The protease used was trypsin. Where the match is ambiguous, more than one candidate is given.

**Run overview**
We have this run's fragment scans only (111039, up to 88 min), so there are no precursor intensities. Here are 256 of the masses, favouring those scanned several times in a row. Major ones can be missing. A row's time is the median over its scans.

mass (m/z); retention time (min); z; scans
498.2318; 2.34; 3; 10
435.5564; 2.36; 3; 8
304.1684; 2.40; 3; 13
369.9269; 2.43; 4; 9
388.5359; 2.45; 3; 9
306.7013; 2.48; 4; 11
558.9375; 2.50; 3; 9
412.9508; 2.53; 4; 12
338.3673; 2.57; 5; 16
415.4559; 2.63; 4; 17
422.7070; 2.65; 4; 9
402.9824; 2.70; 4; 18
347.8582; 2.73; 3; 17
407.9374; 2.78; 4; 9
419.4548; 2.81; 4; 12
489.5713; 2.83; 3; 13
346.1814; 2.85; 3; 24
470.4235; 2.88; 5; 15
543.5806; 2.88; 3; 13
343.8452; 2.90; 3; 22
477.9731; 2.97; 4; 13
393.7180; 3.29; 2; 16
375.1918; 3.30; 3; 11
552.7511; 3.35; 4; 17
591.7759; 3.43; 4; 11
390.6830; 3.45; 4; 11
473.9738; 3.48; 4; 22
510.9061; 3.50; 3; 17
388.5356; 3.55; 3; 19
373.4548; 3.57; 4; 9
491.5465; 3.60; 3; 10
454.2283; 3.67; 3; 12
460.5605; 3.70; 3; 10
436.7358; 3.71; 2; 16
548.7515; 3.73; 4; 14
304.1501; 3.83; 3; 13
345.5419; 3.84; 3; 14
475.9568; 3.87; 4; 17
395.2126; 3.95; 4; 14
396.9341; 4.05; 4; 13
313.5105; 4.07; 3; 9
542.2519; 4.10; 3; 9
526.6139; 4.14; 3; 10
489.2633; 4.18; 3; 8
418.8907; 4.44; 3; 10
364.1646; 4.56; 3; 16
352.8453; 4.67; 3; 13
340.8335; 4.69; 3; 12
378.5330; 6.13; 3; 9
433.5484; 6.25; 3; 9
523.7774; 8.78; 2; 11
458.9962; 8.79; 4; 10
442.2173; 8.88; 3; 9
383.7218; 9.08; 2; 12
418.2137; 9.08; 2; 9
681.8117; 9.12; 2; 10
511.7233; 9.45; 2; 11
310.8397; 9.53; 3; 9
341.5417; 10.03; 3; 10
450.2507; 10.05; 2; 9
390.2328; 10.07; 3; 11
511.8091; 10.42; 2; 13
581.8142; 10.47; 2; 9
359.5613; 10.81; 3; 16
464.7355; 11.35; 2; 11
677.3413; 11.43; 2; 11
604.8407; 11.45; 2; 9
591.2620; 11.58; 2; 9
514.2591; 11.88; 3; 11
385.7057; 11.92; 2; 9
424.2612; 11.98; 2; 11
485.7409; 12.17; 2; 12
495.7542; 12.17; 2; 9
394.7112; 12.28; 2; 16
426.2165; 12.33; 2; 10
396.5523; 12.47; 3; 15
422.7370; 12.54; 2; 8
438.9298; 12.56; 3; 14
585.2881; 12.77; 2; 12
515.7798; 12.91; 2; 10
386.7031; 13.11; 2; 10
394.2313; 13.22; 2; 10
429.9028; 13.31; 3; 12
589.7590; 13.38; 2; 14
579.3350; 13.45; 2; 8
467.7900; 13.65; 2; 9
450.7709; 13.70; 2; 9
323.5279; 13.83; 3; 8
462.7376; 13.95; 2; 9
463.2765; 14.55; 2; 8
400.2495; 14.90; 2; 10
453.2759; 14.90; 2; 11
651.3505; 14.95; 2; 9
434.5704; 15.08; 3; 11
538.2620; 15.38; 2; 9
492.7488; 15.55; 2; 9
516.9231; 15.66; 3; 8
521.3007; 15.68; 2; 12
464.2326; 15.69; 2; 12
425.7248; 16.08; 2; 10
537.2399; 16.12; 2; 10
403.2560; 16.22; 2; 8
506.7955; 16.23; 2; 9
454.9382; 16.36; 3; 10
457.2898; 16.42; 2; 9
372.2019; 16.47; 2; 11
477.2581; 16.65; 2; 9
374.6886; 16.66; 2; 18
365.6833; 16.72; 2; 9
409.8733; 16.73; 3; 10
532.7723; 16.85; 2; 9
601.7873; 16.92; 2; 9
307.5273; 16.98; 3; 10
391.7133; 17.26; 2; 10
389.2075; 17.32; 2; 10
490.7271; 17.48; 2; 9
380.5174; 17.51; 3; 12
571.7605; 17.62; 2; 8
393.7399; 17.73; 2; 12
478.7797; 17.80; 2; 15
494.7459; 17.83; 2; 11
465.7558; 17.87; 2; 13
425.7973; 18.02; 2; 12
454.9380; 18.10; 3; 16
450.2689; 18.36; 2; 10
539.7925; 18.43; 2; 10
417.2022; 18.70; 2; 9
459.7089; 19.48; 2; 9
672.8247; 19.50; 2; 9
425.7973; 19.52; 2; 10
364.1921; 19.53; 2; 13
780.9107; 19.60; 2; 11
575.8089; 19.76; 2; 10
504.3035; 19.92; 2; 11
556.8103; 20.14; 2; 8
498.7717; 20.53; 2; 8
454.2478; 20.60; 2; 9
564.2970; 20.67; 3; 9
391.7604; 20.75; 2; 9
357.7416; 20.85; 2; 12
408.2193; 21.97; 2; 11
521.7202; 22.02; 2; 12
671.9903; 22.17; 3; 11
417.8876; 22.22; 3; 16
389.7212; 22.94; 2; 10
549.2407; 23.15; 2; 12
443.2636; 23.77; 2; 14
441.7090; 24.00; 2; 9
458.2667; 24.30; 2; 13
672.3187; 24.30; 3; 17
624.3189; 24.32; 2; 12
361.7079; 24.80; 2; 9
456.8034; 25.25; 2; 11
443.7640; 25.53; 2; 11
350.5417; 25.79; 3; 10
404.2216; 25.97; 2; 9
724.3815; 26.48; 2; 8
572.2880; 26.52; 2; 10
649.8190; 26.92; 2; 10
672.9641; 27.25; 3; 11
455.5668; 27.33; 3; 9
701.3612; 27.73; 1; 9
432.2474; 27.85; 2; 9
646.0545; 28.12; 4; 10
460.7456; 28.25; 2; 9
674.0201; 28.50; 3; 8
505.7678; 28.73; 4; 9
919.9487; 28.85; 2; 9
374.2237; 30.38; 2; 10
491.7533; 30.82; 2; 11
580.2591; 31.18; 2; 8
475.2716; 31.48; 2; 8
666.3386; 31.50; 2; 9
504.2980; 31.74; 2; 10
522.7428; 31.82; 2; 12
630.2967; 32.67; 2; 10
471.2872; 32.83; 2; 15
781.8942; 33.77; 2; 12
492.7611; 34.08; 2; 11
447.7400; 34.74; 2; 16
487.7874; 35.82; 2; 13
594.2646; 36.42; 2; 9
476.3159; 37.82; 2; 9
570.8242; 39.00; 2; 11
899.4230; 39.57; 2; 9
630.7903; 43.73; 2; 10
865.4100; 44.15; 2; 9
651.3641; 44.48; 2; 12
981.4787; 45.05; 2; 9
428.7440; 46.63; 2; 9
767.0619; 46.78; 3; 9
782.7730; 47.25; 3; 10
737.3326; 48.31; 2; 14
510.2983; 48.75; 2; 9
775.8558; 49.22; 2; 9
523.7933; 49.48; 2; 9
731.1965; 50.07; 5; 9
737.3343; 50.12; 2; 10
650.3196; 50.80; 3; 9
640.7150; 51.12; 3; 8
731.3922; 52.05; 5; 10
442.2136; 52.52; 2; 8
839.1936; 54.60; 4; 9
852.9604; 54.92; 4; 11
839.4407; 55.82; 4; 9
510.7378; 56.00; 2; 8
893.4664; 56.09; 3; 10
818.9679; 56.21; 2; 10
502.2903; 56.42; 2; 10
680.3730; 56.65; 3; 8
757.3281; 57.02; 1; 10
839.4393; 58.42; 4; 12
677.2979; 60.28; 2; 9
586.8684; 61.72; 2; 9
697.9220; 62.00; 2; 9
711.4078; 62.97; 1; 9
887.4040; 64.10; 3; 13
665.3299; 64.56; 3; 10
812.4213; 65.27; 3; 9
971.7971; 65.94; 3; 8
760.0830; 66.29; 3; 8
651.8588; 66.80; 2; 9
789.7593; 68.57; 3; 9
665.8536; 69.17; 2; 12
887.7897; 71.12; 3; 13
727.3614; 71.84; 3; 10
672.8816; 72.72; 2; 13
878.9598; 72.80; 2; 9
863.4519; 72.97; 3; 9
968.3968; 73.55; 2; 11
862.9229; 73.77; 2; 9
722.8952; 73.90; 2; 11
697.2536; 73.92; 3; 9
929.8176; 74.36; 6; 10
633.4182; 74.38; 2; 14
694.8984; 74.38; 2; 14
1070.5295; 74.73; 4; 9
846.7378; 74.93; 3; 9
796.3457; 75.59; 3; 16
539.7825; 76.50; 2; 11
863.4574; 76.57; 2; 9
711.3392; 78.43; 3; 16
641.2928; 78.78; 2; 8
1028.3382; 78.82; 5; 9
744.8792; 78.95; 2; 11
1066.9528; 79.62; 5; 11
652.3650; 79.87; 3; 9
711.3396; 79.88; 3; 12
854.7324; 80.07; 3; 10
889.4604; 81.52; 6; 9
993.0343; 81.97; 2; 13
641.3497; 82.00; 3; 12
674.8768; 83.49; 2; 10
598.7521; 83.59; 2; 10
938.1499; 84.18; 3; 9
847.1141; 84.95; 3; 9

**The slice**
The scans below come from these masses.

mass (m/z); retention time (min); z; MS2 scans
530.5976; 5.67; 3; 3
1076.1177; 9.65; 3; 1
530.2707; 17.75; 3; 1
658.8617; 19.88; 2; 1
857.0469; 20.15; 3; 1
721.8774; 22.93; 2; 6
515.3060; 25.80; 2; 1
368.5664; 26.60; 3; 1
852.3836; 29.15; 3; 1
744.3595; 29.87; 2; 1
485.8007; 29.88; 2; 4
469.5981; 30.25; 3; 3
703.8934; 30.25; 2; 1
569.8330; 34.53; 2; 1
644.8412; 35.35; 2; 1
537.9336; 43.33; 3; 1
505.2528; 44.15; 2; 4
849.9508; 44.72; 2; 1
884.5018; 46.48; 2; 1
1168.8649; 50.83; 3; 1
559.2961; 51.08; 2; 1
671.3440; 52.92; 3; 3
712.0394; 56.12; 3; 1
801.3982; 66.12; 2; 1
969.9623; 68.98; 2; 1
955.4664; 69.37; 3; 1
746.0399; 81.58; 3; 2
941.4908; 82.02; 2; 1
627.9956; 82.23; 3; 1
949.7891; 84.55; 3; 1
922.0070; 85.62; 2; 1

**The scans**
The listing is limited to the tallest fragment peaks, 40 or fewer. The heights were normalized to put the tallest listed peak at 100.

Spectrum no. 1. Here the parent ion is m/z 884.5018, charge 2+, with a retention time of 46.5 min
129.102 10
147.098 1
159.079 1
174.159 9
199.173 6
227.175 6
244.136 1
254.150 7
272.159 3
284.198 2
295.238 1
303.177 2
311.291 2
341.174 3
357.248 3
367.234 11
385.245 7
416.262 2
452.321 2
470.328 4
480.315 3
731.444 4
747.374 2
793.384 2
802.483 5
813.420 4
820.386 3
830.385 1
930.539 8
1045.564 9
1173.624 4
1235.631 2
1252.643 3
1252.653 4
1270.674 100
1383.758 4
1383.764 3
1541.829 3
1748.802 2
Annotation:
m/z 303.177: y2 +QR
m/z 416.262: y3 +L
m/z 731.444: y6 +TTL
m/z 802.483: y7 +A
m/z 930.539: y8 +Q
m/z 1045.564: y9 +D
m/z 1173.624: y10 +Q
m/z 1270.674: y11 +P
m/z 1383.758: y12 +L
m/z 1541.829: y14 +GT
m/z 227.175: b2 +LL
m/z 284.198: b3 +G
m/z 385.245: b4 +T
m/z 1252.653: y11-H2O
m/z 367.234: b4-H2O
m/z 480.315: b5-H2O
m/z 357.248: a4
m/z 254.150: LGT-H2O internal
m/z 272.159: LGT internal
Likeliest peptide: LLGTLPQDQATTLLQR [secure, 99%]

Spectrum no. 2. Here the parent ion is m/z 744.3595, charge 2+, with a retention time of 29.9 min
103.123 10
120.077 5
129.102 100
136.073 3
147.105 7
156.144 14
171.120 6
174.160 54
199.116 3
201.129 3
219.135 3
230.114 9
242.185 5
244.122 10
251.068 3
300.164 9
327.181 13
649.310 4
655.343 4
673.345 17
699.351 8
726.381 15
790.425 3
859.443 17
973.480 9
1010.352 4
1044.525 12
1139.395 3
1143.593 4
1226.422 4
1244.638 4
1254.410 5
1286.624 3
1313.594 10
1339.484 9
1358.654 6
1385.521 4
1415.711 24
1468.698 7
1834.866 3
Annotation:
m/z 649.310: y5
m/z 859.443: y7 +PI
m/z 973.480: y8 +N
m/z 1044.525: y9 +A
m/z 1143.593: y10 +V
m/z 1244.638: y11 +T
Likeliest peptide: NETVANPISNSWR [probable, 90%]

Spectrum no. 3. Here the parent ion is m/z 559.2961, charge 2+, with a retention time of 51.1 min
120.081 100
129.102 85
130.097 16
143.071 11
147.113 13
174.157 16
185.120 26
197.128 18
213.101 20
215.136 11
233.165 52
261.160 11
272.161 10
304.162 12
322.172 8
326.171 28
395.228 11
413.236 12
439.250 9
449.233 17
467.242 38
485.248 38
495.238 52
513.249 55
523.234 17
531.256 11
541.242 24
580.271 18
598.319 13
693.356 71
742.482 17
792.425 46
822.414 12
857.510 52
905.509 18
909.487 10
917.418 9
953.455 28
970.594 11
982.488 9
Annotation:
m/z 304.162: y2 +ER
m/z 580.271: y4 +FE
m/z 693.356: y5 +I
m/z 792.425: y6 +V
m/z 905.509: y7 +L
m/z 326.171: b3 +DPL
m/z 120.081: imm F
Likeliest peptide: DPLVIFEER [probable, 85%]; or anything else [outside chance, 15%]

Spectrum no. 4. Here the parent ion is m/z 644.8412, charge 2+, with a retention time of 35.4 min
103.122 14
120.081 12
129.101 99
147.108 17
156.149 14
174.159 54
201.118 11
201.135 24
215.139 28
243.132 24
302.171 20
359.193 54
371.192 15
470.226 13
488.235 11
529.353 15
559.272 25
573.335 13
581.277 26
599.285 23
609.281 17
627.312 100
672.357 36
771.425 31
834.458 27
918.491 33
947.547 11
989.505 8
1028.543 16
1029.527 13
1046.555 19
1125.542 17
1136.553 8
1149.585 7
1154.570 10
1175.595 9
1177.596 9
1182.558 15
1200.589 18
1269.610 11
Annotation:
m/z 359.193: y3 +PDK
m/z 488.235: y4 +E
m/z 559.272: y5 +A
m/z 672.357: y6 +L
m/z 771.425: y7 +V
m/z 918.491: y8 +F
m/z 1046.555: y9 +Q
m/z 1175.595: y10 +E
m/z 243.132: b2 +IE
m/z 371.192: b3 +Q
m/z 129.101: y1-H2O
m/z 470.226: y4-H2O
m/z 1028.543: y9-H2O
m/z 1029.527: y9-NH3
m/z 1125.542: b10-NH3
m/z 215.139: a2
m/z 120.081: imm F
Likeliest peptide: IEQFVLAEPDK [secure, 99%]

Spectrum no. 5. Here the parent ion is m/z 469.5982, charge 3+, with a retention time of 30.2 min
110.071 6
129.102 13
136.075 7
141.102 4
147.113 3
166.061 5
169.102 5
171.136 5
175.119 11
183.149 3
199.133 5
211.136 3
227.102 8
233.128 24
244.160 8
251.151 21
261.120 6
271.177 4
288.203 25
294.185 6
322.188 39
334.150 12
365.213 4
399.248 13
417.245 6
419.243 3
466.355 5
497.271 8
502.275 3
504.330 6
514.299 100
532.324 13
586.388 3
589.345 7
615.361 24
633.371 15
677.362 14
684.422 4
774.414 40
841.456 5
Annotation:
m/z 175.119: y1 +R
m/z 288.203: y2 +L
m/z 417.245: y3 +E
m/z 514.299: y4 +P
m/z 677.362: y5 +Y
m/z 774.414: y6 +P
m/z 251.151: b2 +IH
m/z 322.188: b3 +A
m/z 419.243: b4 +P
m/z 532.324: b5 +L
m/z 633.371: b6 +T
m/z 271.177: y2-NH3
m/z 497.271: y4-NH3
m/z 615.361: b6-H2O
m/z 504.330: a5
m/z 227.102: PE internal
m/z 110.071: imm H
m/z 136.075: imm Y
Likeliest peptide: IHAPLTPYPELR [secure, 99%]

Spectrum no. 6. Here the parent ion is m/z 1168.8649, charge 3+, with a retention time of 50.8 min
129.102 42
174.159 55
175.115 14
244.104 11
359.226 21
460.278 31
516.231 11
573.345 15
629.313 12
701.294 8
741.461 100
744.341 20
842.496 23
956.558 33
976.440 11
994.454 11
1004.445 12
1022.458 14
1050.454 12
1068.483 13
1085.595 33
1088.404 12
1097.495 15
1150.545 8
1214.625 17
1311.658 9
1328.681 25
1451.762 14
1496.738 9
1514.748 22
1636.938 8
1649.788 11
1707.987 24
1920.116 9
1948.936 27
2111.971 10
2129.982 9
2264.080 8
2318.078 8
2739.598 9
Annotation:
m/z 741.461: y7
m/z 956.558: y9 +NT
m/z 1085.595: y10 +E
m/z 1328.681: y12 +NE
m/z 1514.748: y14 +GE
m/z 516.231: b5
m/z 629.313: b6 +I
m/z 744.341: b7 +D
m/z 1311.658: y12-NH3
m/z 1496.738: y14-H2O
Likeliest peptide: VASEEIDVEDELTNEDEAGENEENTPALTALR via the M+2 peak [uncertain, 40%]; or VASEEIDVEDELTNEDEAGENEENTPALTAIR via the M+2 peak [uncertain, 40%]; or VASEEIDVEDELTN[Deamidated]EDEAGENEENTPALTALR via the M+1 peak [outside chance, 10%]

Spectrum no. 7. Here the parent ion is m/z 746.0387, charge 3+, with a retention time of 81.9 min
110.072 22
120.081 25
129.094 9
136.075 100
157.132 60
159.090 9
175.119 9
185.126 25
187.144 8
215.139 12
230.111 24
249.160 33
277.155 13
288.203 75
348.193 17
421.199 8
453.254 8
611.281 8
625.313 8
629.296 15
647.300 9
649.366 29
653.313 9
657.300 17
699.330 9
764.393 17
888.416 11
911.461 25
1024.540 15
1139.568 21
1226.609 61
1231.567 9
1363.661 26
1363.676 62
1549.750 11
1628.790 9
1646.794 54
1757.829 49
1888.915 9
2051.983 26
Annotation:
m/z 175.119: y1 +R
m/z 288.203: y2 +I
m/z 649.366: y5 +FVD
m/z 764.393: y6 +D
m/z 911.461: y7 +F
m/z 1024.540: y8 +I
m/z 1139.568: y9 +D
m/z 1226.609: y10 +S
m/z 1363.661: y11 +H
m/z 1549.750: y12 +W
m/z 1646.794: y13 +P
m/z 888.416: y14++ +E
m/z 1888.915: y15 +I
m/z 2051.983: y16 +Y
m/z 185.126: b2 +AL
m/z 348.193: b3 +Y
m/z 1628.790: y13-H2O
m/z 1757.829: y14-H2O
m/z 157.132: a2
m/z 249.160: LY-CO internal
m/z 277.155: LY internal
m/z 421.199: PWH internal
m/z 110.072: imm H
m/z 120.081: imm F
m/z 136.075: imm Y
m/z 159.090: imm W
Likeliest peptide: ALYIEPWHSDIFDFVDIR [secure, 99%]

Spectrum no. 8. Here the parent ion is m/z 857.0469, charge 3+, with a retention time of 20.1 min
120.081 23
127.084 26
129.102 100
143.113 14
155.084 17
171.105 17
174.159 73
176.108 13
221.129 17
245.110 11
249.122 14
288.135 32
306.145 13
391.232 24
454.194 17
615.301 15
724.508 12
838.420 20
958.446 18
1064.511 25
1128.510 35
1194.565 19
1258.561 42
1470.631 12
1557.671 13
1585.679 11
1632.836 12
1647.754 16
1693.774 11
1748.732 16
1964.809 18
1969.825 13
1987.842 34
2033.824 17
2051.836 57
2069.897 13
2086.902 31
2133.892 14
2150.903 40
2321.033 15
Annotation:
m/z 1128.510: y9
m/z 1470.631: y12 +NNN
m/z 1585.679: y13 +D
m/z 1748.732: y14 +Y
m/z 1964.809: y16 +SE
m/z 2051.836: y17 +S
m/z 2150.903: y18 +V
m/z 2321.033: y20 +GI
m/z 249.122: b2 +FT
m/z 306.145: b3 +G
m/z 838.420: y7-CH4SO
m/z 1064.511: y9-CH4SO
m/z 1987.842: y17-CH4SO
m/z 2033.824: y17-H2O
m/z 2086.902: y18-CH4SO
m/z 2133.892: y18-NH3
m/z 288.135: b3-H2O
m/z 221.129: a2
m/z 120.081: imm F
Likeliest peptide: FTGIVSSEYDNNNPEHM[Oxidation]SNLER [probable, 90%]

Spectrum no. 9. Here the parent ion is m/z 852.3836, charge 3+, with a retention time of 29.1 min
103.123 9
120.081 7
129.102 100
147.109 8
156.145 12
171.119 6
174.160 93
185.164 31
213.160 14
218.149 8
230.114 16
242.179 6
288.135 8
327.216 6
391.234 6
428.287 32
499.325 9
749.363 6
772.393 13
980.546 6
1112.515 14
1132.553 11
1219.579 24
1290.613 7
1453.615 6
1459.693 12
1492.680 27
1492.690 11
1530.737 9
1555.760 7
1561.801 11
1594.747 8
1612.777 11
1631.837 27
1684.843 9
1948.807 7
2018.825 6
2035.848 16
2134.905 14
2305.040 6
Annotation:
m/z 749.363: y6
m/z 1112.515: y9 +PEH
m/z 1948.807: y16
m/z 2035.848: y17 +S
m/z 2134.905: y18 +V
m/z 2305.040: y20 +GI
m/z 2018.825: y17-NH3
m/z 288.135: b3-H2O
m/z 120.081: imm F
Likeliest peptide: FTGIVSSEYDNNNPEHMSNLER via the M+2 peak [probable, 90%]

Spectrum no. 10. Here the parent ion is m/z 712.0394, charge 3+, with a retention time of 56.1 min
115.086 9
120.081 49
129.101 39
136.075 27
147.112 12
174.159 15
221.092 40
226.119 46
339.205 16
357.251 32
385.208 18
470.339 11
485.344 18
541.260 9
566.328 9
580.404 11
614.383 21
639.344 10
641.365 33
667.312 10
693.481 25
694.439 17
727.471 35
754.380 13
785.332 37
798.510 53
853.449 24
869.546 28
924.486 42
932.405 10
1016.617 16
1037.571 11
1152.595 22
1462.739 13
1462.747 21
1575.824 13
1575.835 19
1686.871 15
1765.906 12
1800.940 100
Annotation:
m/z 147.112: y1 +K
m/z 357.251: y3 +PL
m/z 485.344: y4 +K
m/z 614.383: y5 +E
m/z 727.471: y6 +L
m/z 798.510: y7 +A
m/z 869.546: y8 +A
m/z 1016.617: y9 +F
m/z 566.328: y10++ +D
m/z 1462.739: y13 +SDE
m/z 1575.824: y14 +L
m/z 1800.940: y16 +PQ
m/z 221.092: b2 +YG
m/z 129.101: y1-H2O
m/z 1686.871: y15-NH3
m/z 226.119: PQ internal
m/z 339.205: LPQ internal
m/z 385.208: AALE internal
m/z 541.260: PQLSD internal
m/z 120.081: imm F
m/z 136.075: imm Y
Likeliest peptide: YGLPQLSDEDFAALEKPLK [secure, 99%]

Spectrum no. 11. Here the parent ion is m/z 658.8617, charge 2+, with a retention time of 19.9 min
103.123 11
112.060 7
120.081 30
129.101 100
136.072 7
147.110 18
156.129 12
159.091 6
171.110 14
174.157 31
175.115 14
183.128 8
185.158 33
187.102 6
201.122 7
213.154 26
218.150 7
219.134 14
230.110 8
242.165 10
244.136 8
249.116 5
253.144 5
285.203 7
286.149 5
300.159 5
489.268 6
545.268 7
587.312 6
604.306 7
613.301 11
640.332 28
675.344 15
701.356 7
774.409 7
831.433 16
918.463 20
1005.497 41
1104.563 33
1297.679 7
Annotation:
m/z 604.306: y5
m/z 675.344: y6 +A
m/z 774.409: y7 +V
m/z 831.433: y8 +G
m/z 918.463: y9 +S
m/z 1005.497: y10 +S
m/z 1104.563: y11 +V
Likeliest peptide: LVVSSGVANDSLR [secure, 99%]

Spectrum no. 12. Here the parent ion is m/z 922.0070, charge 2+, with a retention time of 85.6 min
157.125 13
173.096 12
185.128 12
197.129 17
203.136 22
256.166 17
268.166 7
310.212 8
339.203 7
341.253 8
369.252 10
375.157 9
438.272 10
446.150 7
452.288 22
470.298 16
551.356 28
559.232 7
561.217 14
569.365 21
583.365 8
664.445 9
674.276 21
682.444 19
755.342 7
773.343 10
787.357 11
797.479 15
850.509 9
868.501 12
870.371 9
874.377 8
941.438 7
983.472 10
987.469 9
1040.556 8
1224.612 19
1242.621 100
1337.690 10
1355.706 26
Annotation:
m/z 203.136: y2 +LA
m/z 256.166: b3 +VGV
m/z 369.252: b4 +L
m/z 470.298: b5 +T
m/z 569.365: b6 +V
m/z 682.444: b7 +L
m/z 797.479: b8 +D
m/z 868.501: b9 +A
m/z 1040.556: b11 +GD
m/z 1242.621: b13 +SD
m/z 1355.706: b14 +I
m/z 185.128: y2-H2O
m/z 452.288: b5-H2O
m/z 551.356: b6-H2O
m/z 664.445: b7-H2O
m/z 850.509: b9-H2O
m/z 1224.612: b13-H2O
m/z 1337.690: b14-H2O
m/z 341.253: a4
Likeliest peptide: VGVLTVLDAGDSDILTALA [secure, 98%]

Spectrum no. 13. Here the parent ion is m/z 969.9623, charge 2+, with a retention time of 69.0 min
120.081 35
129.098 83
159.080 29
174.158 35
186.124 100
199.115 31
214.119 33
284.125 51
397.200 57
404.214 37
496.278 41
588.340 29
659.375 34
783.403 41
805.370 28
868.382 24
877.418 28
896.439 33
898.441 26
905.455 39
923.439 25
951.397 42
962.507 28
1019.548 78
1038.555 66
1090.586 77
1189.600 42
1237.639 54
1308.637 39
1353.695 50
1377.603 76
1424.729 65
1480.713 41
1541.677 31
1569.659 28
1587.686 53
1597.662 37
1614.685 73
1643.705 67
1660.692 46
Annotation:
m/z 404.214: y4
m/z 588.340: y6 +AL
m/z 659.375: y7 +A
m/z 1019.548: y11
m/z 1090.586: y12 +A
m/z 1237.639: y13 +F
m/z 186.124: y2-H2O
m/z 120.081: imm F
Likeliest peptide: DTNGAGDAFAGGFVAALAEGK [probable, 90%]

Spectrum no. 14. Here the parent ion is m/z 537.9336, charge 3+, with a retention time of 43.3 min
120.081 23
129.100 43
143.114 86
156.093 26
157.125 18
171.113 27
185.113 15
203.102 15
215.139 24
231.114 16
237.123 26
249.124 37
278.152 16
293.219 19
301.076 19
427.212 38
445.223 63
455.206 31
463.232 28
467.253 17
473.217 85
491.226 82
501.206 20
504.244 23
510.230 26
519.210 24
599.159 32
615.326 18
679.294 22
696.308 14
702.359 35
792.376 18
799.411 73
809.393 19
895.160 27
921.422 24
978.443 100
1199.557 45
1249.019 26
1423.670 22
Annotation:
m/z 278.152: y2 +MK
m/z 504.244: y4 +PE
m/z 1199.557: y10
m/z 171.113: b2 +AV
m/z 1423.670: y12-H2O
Likeliest peptide: AVEIGSLDHWPEMK [probable, 90%]

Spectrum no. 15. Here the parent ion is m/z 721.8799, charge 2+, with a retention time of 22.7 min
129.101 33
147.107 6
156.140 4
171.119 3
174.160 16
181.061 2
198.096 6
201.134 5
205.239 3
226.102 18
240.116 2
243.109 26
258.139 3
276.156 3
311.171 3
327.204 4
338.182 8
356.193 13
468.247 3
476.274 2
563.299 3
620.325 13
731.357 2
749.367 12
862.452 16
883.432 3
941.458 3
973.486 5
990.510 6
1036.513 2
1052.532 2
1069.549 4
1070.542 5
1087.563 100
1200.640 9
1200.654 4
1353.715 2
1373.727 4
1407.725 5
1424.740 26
Annotation:
m/z 276.156: y2 +EK
m/z 476.274: y4 +SI
m/z 563.299: y5 +S
m/z 620.325: y6 +G
m/z 749.367: y7 +E
m/z 862.452: y8 +L
m/z 990.510: y9 +Q
m/z 1087.563: y10 +P
m/z 1200.654: y11 +L
m/z 243.109: b2 +QN
m/z 356.193: b3 +L
m/z 129.101: y1-H2O
m/z 731.357: y7-H2O
m/z 973.486: y9-NH3
m/z 1069.549: y10-H2O
m/z 1070.542: y10-NH3
m/z 338.182: b3-H2O
m/z 1036.513: b10-H2O
m/z 468.247: PQLE internal
Likeliest peptide: QNLPQLEGSSIEK [secure, 99%]

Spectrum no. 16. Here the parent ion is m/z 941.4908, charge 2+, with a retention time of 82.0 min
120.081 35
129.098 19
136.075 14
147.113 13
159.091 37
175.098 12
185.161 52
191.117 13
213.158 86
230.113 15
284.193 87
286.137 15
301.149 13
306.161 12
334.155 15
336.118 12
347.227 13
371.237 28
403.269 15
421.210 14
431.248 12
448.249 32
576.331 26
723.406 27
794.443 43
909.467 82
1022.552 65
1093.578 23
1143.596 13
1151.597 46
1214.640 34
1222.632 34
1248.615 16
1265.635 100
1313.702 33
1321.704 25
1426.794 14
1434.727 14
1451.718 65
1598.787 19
Annotation:
m/z 147.113: y1 +K
m/z 347.227: y3 +SL
m/z 576.331: y5 +QT
m/z 723.406: y6 +F
m/z 794.443: y7 +A
m/z 909.467: y8 +D
m/z 1022.552: y9 +I
m/z 1151.597: y10 +E
m/z 1265.635: y11 +N
m/z 1451.718: y12 +W
m/z 1598.787: y13 +F
m/z 213.158: b2 +VL
m/z 284.193: b3 +A
m/z 1434.727: b12
m/z 431.248: y4-NH3
m/z 1248.615: y11-NH3
m/z 185.161: a2
m/z 230.113: QT internal
m/z 306.161: FW-CO internal
m/z 334.155: FW internal
m/z 120.081: imm F
m/z 159.091: imm W
Likeliest peptide: VLAFWNEIDAFQTSLK [secure, 99%]

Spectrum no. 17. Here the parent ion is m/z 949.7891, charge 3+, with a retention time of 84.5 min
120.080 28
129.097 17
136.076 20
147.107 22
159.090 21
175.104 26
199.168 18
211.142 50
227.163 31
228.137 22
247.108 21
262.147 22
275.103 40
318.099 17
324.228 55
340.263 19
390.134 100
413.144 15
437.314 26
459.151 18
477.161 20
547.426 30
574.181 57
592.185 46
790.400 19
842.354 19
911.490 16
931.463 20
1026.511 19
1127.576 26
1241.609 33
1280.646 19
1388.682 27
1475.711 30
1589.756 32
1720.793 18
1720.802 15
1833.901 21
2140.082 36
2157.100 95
Annotation:
m/z 911.490: y8
m/z 1026.511: y9 +D
m/z 1241.609: y11 +NT
m/z 1388.682: y12 +F
m/z 1475.711: y13 +S
m/z 1589.756: y14 +N
m/z 1833.901: y16 +LM
m/z 2157.100: y19 +PLL
m/z 275.103: b2 +[Gln->pyro-Glu]-QY
m/z 390.134: b3 +D
m/z 477.161: b4 +S
m/z 592.185: b5 +D
m/z 1127.576: b10
m/z 1720.793: b15
m/z 2140.082: y19-NH3
m/z 459.151: b4-H2O
m/z 574.181: b5-H2O
m/z 247.108: a2
m/z 211.142: PL internal
m/z 324.228: PLL internal
m/z 437.314: PLLL internal
m/z 120.080: imm F
m/z 136.076: imm Y
Likeliest peptide: [Gln->pyro-Glu]-QYDSDVPLLLMNSFNTDNDTAHLIK [secure, 99%]

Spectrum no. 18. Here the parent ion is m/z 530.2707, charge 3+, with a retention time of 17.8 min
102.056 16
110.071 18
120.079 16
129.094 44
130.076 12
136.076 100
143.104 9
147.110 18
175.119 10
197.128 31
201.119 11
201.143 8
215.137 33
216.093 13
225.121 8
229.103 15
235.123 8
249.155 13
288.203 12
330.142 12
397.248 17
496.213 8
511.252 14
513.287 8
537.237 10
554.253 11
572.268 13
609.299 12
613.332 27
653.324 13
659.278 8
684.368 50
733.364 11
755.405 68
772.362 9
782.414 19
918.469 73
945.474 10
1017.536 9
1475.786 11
Annotation:
m/z 613.332: y5
m/z 684.368: y6 +A
m/z 755.405: y7 +A
m/z 918.469: y8 +Y
m/z 1017.536: y9 +V
m/z 572.268: b5
m/z 225.121: b2-H2O
m/z 554.253: b5-H2O
m/z 653.324: b6-H2O
m/z 102.056: a1
m/z 215.137: a2
m/z 330.142: TNN internal
m/z 110.071: imm H
m/z 136.076: imm Y
Likeliest peptide: ELTNNVYAASEHLK [secure, 99%]

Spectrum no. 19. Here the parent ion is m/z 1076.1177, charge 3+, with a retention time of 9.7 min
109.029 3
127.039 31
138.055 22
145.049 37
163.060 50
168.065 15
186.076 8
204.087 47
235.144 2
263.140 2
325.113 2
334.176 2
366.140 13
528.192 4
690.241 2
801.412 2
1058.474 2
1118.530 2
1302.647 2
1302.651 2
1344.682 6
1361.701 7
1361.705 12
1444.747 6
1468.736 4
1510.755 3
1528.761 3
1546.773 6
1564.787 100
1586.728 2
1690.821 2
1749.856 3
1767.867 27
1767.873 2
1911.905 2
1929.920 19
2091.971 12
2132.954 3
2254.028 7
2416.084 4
Annotation:
m/z 801.412: y7
m/z 263.140: b2 +VY
m/z 334.176: b3 +A
m/z 235.144: a2
m/z 138.055: HexNAc fragment oxonium
m/z 168.065: HexNAc-2H2O oxonium
m/z 186.076: HexNAc-H2O oxonium
m/z 204.087: HexNAc oxonium
m/z 366.140: HexHexNAc oxonium
m/z 528.192: Hex2HexNAc oxonium
m/z 1361.705: Y0
m/z 1564.787: Y1
m/z 1767.867: Y2
m/z 1929.920: Y3
m/z 2091.971: Y4
m/z 2254.028: Y5
Likeliest peptide: VYALN[Glycan:HexNAc2Hex9]TTLDHSK [probable, 90%]

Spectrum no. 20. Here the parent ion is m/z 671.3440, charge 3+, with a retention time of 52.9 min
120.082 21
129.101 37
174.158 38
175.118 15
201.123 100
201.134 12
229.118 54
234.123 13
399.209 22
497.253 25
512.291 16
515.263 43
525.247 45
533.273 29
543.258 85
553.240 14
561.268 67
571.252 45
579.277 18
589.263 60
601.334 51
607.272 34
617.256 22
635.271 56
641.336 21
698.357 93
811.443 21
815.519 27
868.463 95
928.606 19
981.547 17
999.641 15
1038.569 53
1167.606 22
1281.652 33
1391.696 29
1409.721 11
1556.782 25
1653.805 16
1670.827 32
Annotation:
m/z 175.118: y1 +R
m/z 399.209: y3 +SH
m/z 512.291: y4 +I
m/z 641.336: y5 +E
m/z 698.357: y6 +G
m/z 811.443: y7 +I
m/z 868.463: y8 +G
m/z 981.547: y9 +L
m/z 1038.569: y10 +G
m/z 1167.606: y11 +E
m/z 1281.652: y12 +N
m/z 1409.721: y13 +Q
m/z 1556.782: y14 +F
m/z 1670.827: y15 +N
m/z 229.118: b2 +DL
m/z 1391.696: y13-H2O
m/z 1653.805: y15-NH3
m/z 201.123: a2
m/z 120.082: imm F
Likeliest peptide: DLINFQNEGLGIGEISHR [secure, 99%]

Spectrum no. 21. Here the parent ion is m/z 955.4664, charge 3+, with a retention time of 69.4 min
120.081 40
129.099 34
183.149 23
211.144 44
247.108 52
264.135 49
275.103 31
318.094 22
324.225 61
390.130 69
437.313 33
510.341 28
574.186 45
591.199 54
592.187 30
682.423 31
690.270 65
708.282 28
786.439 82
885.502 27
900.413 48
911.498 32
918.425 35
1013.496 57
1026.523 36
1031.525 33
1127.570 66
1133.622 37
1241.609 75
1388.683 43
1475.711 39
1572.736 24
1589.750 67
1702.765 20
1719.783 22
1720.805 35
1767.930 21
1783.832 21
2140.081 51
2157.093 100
Compared with scan 17, this peptide measures about 17.03 Da heavier. The peaks in common include that scan's y8, y9, y11, y12, y13, y14 and y19.
Annotation:
m/z 510.341: y4
m/z 682.423: y6 +TA
m/z 911.498: y8 +ND
m/z 1026.523: y9 +D
m/z 1127.570: y10 +T
m/z 1241.609: y11 +N
m/z 1388.683: y12 +F
m/z 1475.711: y13 +S
m/z 1589.750: y14 +N
m/z 1720.805: y15 +M
m/z 2157.093: y19
m/z 708.282: b6
m/z 918.425: b8 +PL
m/z 1572.736: y14-NH3
m/z 1702.765: y15-H2O
m/z 2140.081: y19-NH3
m/z 275.103: b2-NH3
m/z 390.130: b3-NH3
m/z 591.199: b5-H2O
m/z 592.187: b5-NH3
m/z 690.270: b6-H2O
m/z 900.413: b8-H2O
m/z 1013.496: b9-H2O
m/z 1719.783: b15-H2O
m/z 264.135: a2
m/z 183.149: PL-CO internal
m/z 211.144: PL internal
m/z 318.094: DSD internal
m/z 437.313: PLLL internal
m/z 120.081: imm F
Likeliest peptide: QYDSDVPLLLMNSFNTDNDTAHLIK [secure, 99%]

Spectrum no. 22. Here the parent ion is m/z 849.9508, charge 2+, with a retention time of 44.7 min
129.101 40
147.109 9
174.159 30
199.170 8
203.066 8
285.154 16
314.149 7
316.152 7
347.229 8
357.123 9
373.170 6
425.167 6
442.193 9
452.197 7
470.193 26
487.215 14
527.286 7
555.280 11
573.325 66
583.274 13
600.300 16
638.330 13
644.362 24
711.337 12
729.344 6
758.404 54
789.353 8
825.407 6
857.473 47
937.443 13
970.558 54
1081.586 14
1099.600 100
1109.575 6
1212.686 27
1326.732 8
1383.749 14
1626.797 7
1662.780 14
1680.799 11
Annotation:
m/z 347.229: y3 +SIK
m/z 573.325: y5 +PE
m/z 644.362: y6 +A
m/z 758.404: y7 +N
m/z 857.473: y8 +V
m/z 970.558: y9 +L
m/z 1099.600: y10 +E
m/z 1212.686: y11 +I
m/z 1326.732: y12 +N
m/z 1383.749: y13 +G
m/z 203.066: b2 +SD
m/z 316.152: b3 +L
m/z 373.170: b4 +G
m/z 487.215: b5 +N
m/z 600.300: b6 +I
m/z 729.344: b7 +E
m/z 129.101: y1-H2O
m/z 1081.586: y10-H2O
m/z 470.193: b5-NH3
m/z 583.274: b6-NH3
m/z 711.337: b7-H2O
m/z 825.407: b8-NH3
m/z 285.154: LGN internal
Likeliest peptide: SDLGNIELVNAPESIK [secure, 99%]

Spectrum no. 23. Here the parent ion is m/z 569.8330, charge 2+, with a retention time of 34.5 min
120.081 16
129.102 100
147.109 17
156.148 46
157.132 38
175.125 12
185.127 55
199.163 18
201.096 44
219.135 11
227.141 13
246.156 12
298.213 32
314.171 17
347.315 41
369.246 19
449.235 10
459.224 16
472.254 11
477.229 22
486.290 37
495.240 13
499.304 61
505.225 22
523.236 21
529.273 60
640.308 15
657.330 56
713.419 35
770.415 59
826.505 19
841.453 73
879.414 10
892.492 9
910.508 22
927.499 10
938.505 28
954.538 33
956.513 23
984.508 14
Annotation:
m/z 246.156: y2 +AR
m/z 472.254: y4 +PE
m/z 529.273: y5 +G
m/z 657.330: y6 +Q
m/z 770.415: y7 +L
m/z 841.453: y8 +A
m/z 954.538: y9 +L
m/z 185.127: b2 +AL
m/z 298.213: b3 +L
m/z 369.246: b4 +A
m/z 640.308: y6-NH3
m/z 157.132: a2
Likeliest peptide: ALLALQGPEAR [secure, 99%]

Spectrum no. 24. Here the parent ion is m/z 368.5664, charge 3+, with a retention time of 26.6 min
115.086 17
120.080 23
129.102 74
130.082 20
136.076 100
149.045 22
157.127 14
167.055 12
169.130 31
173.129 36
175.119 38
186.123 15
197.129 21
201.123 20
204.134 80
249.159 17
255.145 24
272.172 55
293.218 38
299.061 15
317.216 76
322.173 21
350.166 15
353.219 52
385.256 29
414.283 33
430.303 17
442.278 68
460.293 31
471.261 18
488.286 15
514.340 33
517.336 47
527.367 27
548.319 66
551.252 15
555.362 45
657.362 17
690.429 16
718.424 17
Annotation:
m/z 204.134: y2 +GK
m/z 317.216: y3 +L
m/z 430.303: y4 +I
m/z 517.336: y5 +S
m/z 488.286: b4
m/z 129.102: y1-H2O
m/z 186.123: y2-H2O
m/z 471.261: b4-NH3
m/z 657.362: b6-NH3
m/z 460.293: a4
m/z 136.076: imm Y
Likeliest peptide: YKPVVSILGK [secure, 98%]
Likely interfering peptide: RITALYLPR, 3+, precursor 368.23. Ions: y1 175.119, y2 272.172, y3 385.256, b4 442.278, y4 548.319, b5 555.362, b6 718.424

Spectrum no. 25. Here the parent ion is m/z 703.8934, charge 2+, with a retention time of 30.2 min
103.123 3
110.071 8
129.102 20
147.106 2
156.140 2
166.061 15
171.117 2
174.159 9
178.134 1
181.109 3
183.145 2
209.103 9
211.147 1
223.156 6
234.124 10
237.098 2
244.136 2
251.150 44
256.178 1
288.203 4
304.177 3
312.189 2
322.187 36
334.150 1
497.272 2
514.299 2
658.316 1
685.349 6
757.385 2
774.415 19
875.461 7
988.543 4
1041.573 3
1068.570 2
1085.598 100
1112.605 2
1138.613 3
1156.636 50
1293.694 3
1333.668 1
Same neutral mass as scan 5, at another charge and at about the same time. Shared peaks include scan 5's b2, b3, y2, y4 and y6.
Annotation:
m/z 288.203: y2 +LR
m/z 514.299: y4 +PE
m/z 774.415: y6 +PY
m/z 875.461: y7 +T
m/z 988.543: y8 +L
m/z 1085.598: y9 +P
m/z 1156.636: y10 +A
m/z 1293.694: y11 +H
m/z 251.150: b2 +IH
m/z 322.187: b3 +A
m/z 497.272: y4-NH3
m/z 757.385: y6-NH3
m/z 1068.570: y9-NH3
m/z 304.177: b3-H2O
m/z 223.156: a2
m/z 181.109: HA-CO internal
m/z 209.103: HA internal
m/z 312.189: PLT internal
m/z 110.071: imm H
Likeliest peptide: IHAPLTPYPELR [secure, 99%]

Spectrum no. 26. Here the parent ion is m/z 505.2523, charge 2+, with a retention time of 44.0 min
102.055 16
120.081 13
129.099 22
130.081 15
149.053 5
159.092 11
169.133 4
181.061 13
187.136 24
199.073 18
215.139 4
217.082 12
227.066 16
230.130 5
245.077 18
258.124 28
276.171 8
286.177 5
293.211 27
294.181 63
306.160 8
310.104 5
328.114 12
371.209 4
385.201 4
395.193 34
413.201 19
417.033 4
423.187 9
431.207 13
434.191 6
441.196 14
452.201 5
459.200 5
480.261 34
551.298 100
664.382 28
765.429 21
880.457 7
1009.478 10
Annotation:
m/z 294.181: y2 +FK
m/z 480.261: y3 +W
m/z 551.298: y4 +A
m/z 664.382: y5 +I
m/z 765.429: y6 +T
m/z 880.457: y7 +D
m/z 245.077: b2 +ED
m/z 276.171: y2-H2O
m/z 227.066: b2-H2O
m/z 328.114: b3-H2O
m/z 441.196: b4-H2O
m/z 102.055: a1
m/z 217.082: a2
m/z 215.139: TI internal
m/z 230.130: AW-CO internal
m/z 258.124: AW internal
m/z 286.177: TIA internal
m/z 371.209: IAW internal
m/z 120.081: imm F
m/z 159.092: imm W
Likeliest peptide: EDTIAWFK [secure, 99%]

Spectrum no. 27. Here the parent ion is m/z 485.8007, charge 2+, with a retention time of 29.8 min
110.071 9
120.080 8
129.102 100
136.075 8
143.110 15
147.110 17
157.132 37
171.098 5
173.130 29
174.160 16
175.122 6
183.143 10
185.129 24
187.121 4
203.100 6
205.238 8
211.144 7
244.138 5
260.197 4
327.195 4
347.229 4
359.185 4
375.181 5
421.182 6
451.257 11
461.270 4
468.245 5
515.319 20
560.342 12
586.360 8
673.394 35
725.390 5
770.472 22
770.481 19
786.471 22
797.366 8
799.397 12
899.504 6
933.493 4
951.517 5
Annotation:
m/z 147.110: y1 +K
m/z 260.197: y2 +L
m/z 347.229: y3 +S
m/z 515.319: y5 +PA
m/z 586.360: y6 +A
m/z 673.394: y7 +S
m/z 786.471: y8 +L
m/z 185.129: b2 +AL
m/z 129.102: y1-H2O
m/z 157.132: a2
Likeliest peptide: ALLSAPASLK [secure, 99%]

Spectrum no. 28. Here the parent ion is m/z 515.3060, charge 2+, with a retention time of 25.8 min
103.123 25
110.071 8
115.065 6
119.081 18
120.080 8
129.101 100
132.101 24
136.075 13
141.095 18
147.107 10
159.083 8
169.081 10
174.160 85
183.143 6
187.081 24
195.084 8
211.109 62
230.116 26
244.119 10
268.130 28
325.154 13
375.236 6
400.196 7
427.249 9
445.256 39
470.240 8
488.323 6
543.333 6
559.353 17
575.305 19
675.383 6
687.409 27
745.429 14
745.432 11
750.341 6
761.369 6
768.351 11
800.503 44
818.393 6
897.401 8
Annotation:
m/z 375.236: y3 +SLR
m/z 488.323: y4 +I
m/z 559.353: y5 +A
m/z 687.409: y6 +Q
m/z 800.503: y7 +L
m/z 230.116: b2 +TQ
Likeliest peptide: TQLQAISLR [secure, 99%]

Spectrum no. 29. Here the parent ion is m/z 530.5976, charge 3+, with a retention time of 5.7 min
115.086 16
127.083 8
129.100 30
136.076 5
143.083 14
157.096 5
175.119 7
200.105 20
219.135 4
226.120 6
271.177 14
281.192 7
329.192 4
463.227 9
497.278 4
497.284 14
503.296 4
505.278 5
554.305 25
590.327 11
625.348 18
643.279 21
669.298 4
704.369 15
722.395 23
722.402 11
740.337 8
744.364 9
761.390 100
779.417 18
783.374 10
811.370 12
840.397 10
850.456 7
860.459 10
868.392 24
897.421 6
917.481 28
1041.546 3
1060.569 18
Annotation:
m/z 175.119: y1 +R
m/z 329.192: y3 +GP
m/z 497.284: y5 +PA
m/z 554.305: y6 +G
m/z 625.348: y7 +A
m/z 722.395: y8 +P
m/z 779.417: y9 +G
m/z 850.456: y10 +A
m/z 643.279: b7
m/z 740.337: b8 +P
m/z 811.370: b9 +A
m/z 868.392: b10 +G
m/z 783.374: a9
m/z 840.397: a10
m/z 226.120: AGP internal
Likeliest peptide: GDRGEAGPAGPAGPAGPR [secure, 99%]

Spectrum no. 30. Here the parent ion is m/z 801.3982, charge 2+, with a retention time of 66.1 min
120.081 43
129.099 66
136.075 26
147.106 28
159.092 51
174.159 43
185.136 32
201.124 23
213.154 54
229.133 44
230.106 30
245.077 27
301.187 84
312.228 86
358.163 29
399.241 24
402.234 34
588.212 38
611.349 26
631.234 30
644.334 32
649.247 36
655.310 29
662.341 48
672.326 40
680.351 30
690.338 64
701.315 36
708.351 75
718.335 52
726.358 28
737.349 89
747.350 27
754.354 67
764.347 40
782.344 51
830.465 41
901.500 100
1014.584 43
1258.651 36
Annotation:
m/z 301.187: y3 +PGK
m/z 402.234: y4 +T
m/z 830.465: y8
m/z 901.500: y9 +A
m/z 1014.584: y10 +I
m/z 1258.651: y12 +DE
m/z 588.212: b5
m/z 358.163: IDE internal
Likeliest peptide: DDIDEIASLIDTPGK [probable, 90%]

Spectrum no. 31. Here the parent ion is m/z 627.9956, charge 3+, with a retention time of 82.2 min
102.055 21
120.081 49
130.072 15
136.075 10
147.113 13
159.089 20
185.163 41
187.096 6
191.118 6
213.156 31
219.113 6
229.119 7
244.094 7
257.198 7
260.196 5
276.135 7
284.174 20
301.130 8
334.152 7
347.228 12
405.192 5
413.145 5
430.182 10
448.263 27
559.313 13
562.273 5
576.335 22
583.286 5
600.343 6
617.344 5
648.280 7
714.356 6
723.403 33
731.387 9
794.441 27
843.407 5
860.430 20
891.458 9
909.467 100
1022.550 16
The same neutral mass as scan 16, in a different charge state and at about the same time. The peaks in common include that scan's y1, y3, y5, y6, y7, y8 and y9.
Annotation:
m/z 147.113: y1 +K
m/z 260.196: y2 +L
m/z 347.228: y3 +S
m/z 576.335: y5 +QT
m/z 723.403: y6 +F
m/z 794.441: y7 +A
m/z 909.467: y8 +D
m/z 1022.550: y9 +I
m/z 617.344: b5
m/z 731.387: b6 +N
m/z 860.430: b7 +E
m/z 559.313: y5-NH3
m/z 891.458: y8-H2O
m/z 714.356: b6-NH3
m/z 843.407: b7-NH3
m/z 185.163: a2
m/z 191.118: AF-CO internal
m/z 219.113: AF internal
m/z 229.119: ID internal
m/z 244.094: NE internal
m/z 276.135: FQ internal
m/z 301.130: WN internal
m/z 334.152: FW internal
m/z 405.192: AFW internal
m/z 102.055: imm E
m/z 120.081: imm F
m/z 159.089: imm W
Likeliest peptide: VLAFWNEIDAFQTSLK [secure, 99%]

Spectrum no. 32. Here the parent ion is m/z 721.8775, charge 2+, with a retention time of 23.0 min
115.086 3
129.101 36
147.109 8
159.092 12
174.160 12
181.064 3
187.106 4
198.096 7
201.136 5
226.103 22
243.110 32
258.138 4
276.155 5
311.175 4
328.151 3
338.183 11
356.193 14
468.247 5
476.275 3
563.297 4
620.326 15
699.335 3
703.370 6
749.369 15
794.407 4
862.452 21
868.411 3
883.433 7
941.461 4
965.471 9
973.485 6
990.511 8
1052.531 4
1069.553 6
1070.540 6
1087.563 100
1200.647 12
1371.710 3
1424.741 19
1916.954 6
The same precursor as scan 15 and at about the same time. Recurring here: that scan's y2, y4, y6, y7, y8, y9, y10 and y11.
Annotation:
m/z 276.155: y2 +EK
m/z 476.275: y4 +SI
m/z 620.326: y6 +GS
m/z 749.369: y7 +E
m/z 862.452: y8 +L
m/z 990.511: y9 +Q
m/z 1087.563: y10 +P
m/z 1200.647: y11 +L
m/z 243.110: b2 +QN
m/z 356.193: b3 +L
m/z 129.101: y1-H2O
m/z 973.485: y9-NH3
m/z 1069.553: y10-H2O
m/z 1070.540: y10-NH3
m/z 338.183: b3-H2O
m/z 468.247: PQLE internal
Likeliest peptide: QNLPQLEGSSIEK [secure, 99%]

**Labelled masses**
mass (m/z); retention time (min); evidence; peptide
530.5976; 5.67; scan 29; GDRGEAGPAGPAGPAGPR
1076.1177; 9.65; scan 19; VYALN[Glycan:HexNAc2Hex9]TTLDHSK
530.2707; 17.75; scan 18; ELTNNVYAASEHLK
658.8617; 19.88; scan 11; LVVSSGVANDSLR
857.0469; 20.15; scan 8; FTGIVSSEYDNNNPEHM[Oxidation]SNLER
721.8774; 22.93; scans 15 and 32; QNLPQLEGSSIEK
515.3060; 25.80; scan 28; TQLQAISLR
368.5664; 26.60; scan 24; YKPVVSILGK
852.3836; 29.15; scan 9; FTGIVSSEYDNNNPEHMSNLER via the M+2 peak
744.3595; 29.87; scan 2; NETVANPISNSWR
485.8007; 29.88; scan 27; ALLSAPASLK
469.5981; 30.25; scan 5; IHAPLTPYPELR
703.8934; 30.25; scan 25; IHAPLTPYPELR
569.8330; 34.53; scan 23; ALLALQGPEAR
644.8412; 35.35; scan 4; IEQFVLAEPDK
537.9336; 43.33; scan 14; AVEIGSLDHWPEMK
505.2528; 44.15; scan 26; EDTIAWFK
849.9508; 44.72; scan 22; SDLGNIELVNAPESIK
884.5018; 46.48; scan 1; LLGTLPQDQATTLLQR
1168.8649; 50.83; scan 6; VASEEIDVEDELTNEDEAGENEENTPALTALR via the M+2 peak (I or L uncertain)
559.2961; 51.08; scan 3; DPLVIFEER
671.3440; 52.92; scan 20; DLINFQNEGLGIGEISHR
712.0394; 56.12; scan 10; YGLPQLSDEDFAALEKPLK
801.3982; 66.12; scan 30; DDIDEIASLIDTPGK
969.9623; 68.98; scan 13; DTNGAGDAFAGGFVAALAEGK
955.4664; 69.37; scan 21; QYDSDVPLLLMNSFNTDNDTAHLIK
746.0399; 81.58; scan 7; ALYIEPWHSDIFDFVDIR
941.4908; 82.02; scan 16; VLAFWNEIDAFQTSLK
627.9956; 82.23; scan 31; VLAFWNEIDAFQTSLK
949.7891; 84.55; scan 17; [Gln->pyro-Glu]-QYDSDVPLLLMNSFNTDNDTAHLIK
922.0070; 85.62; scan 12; VGVLTVLDAGDSDILTALA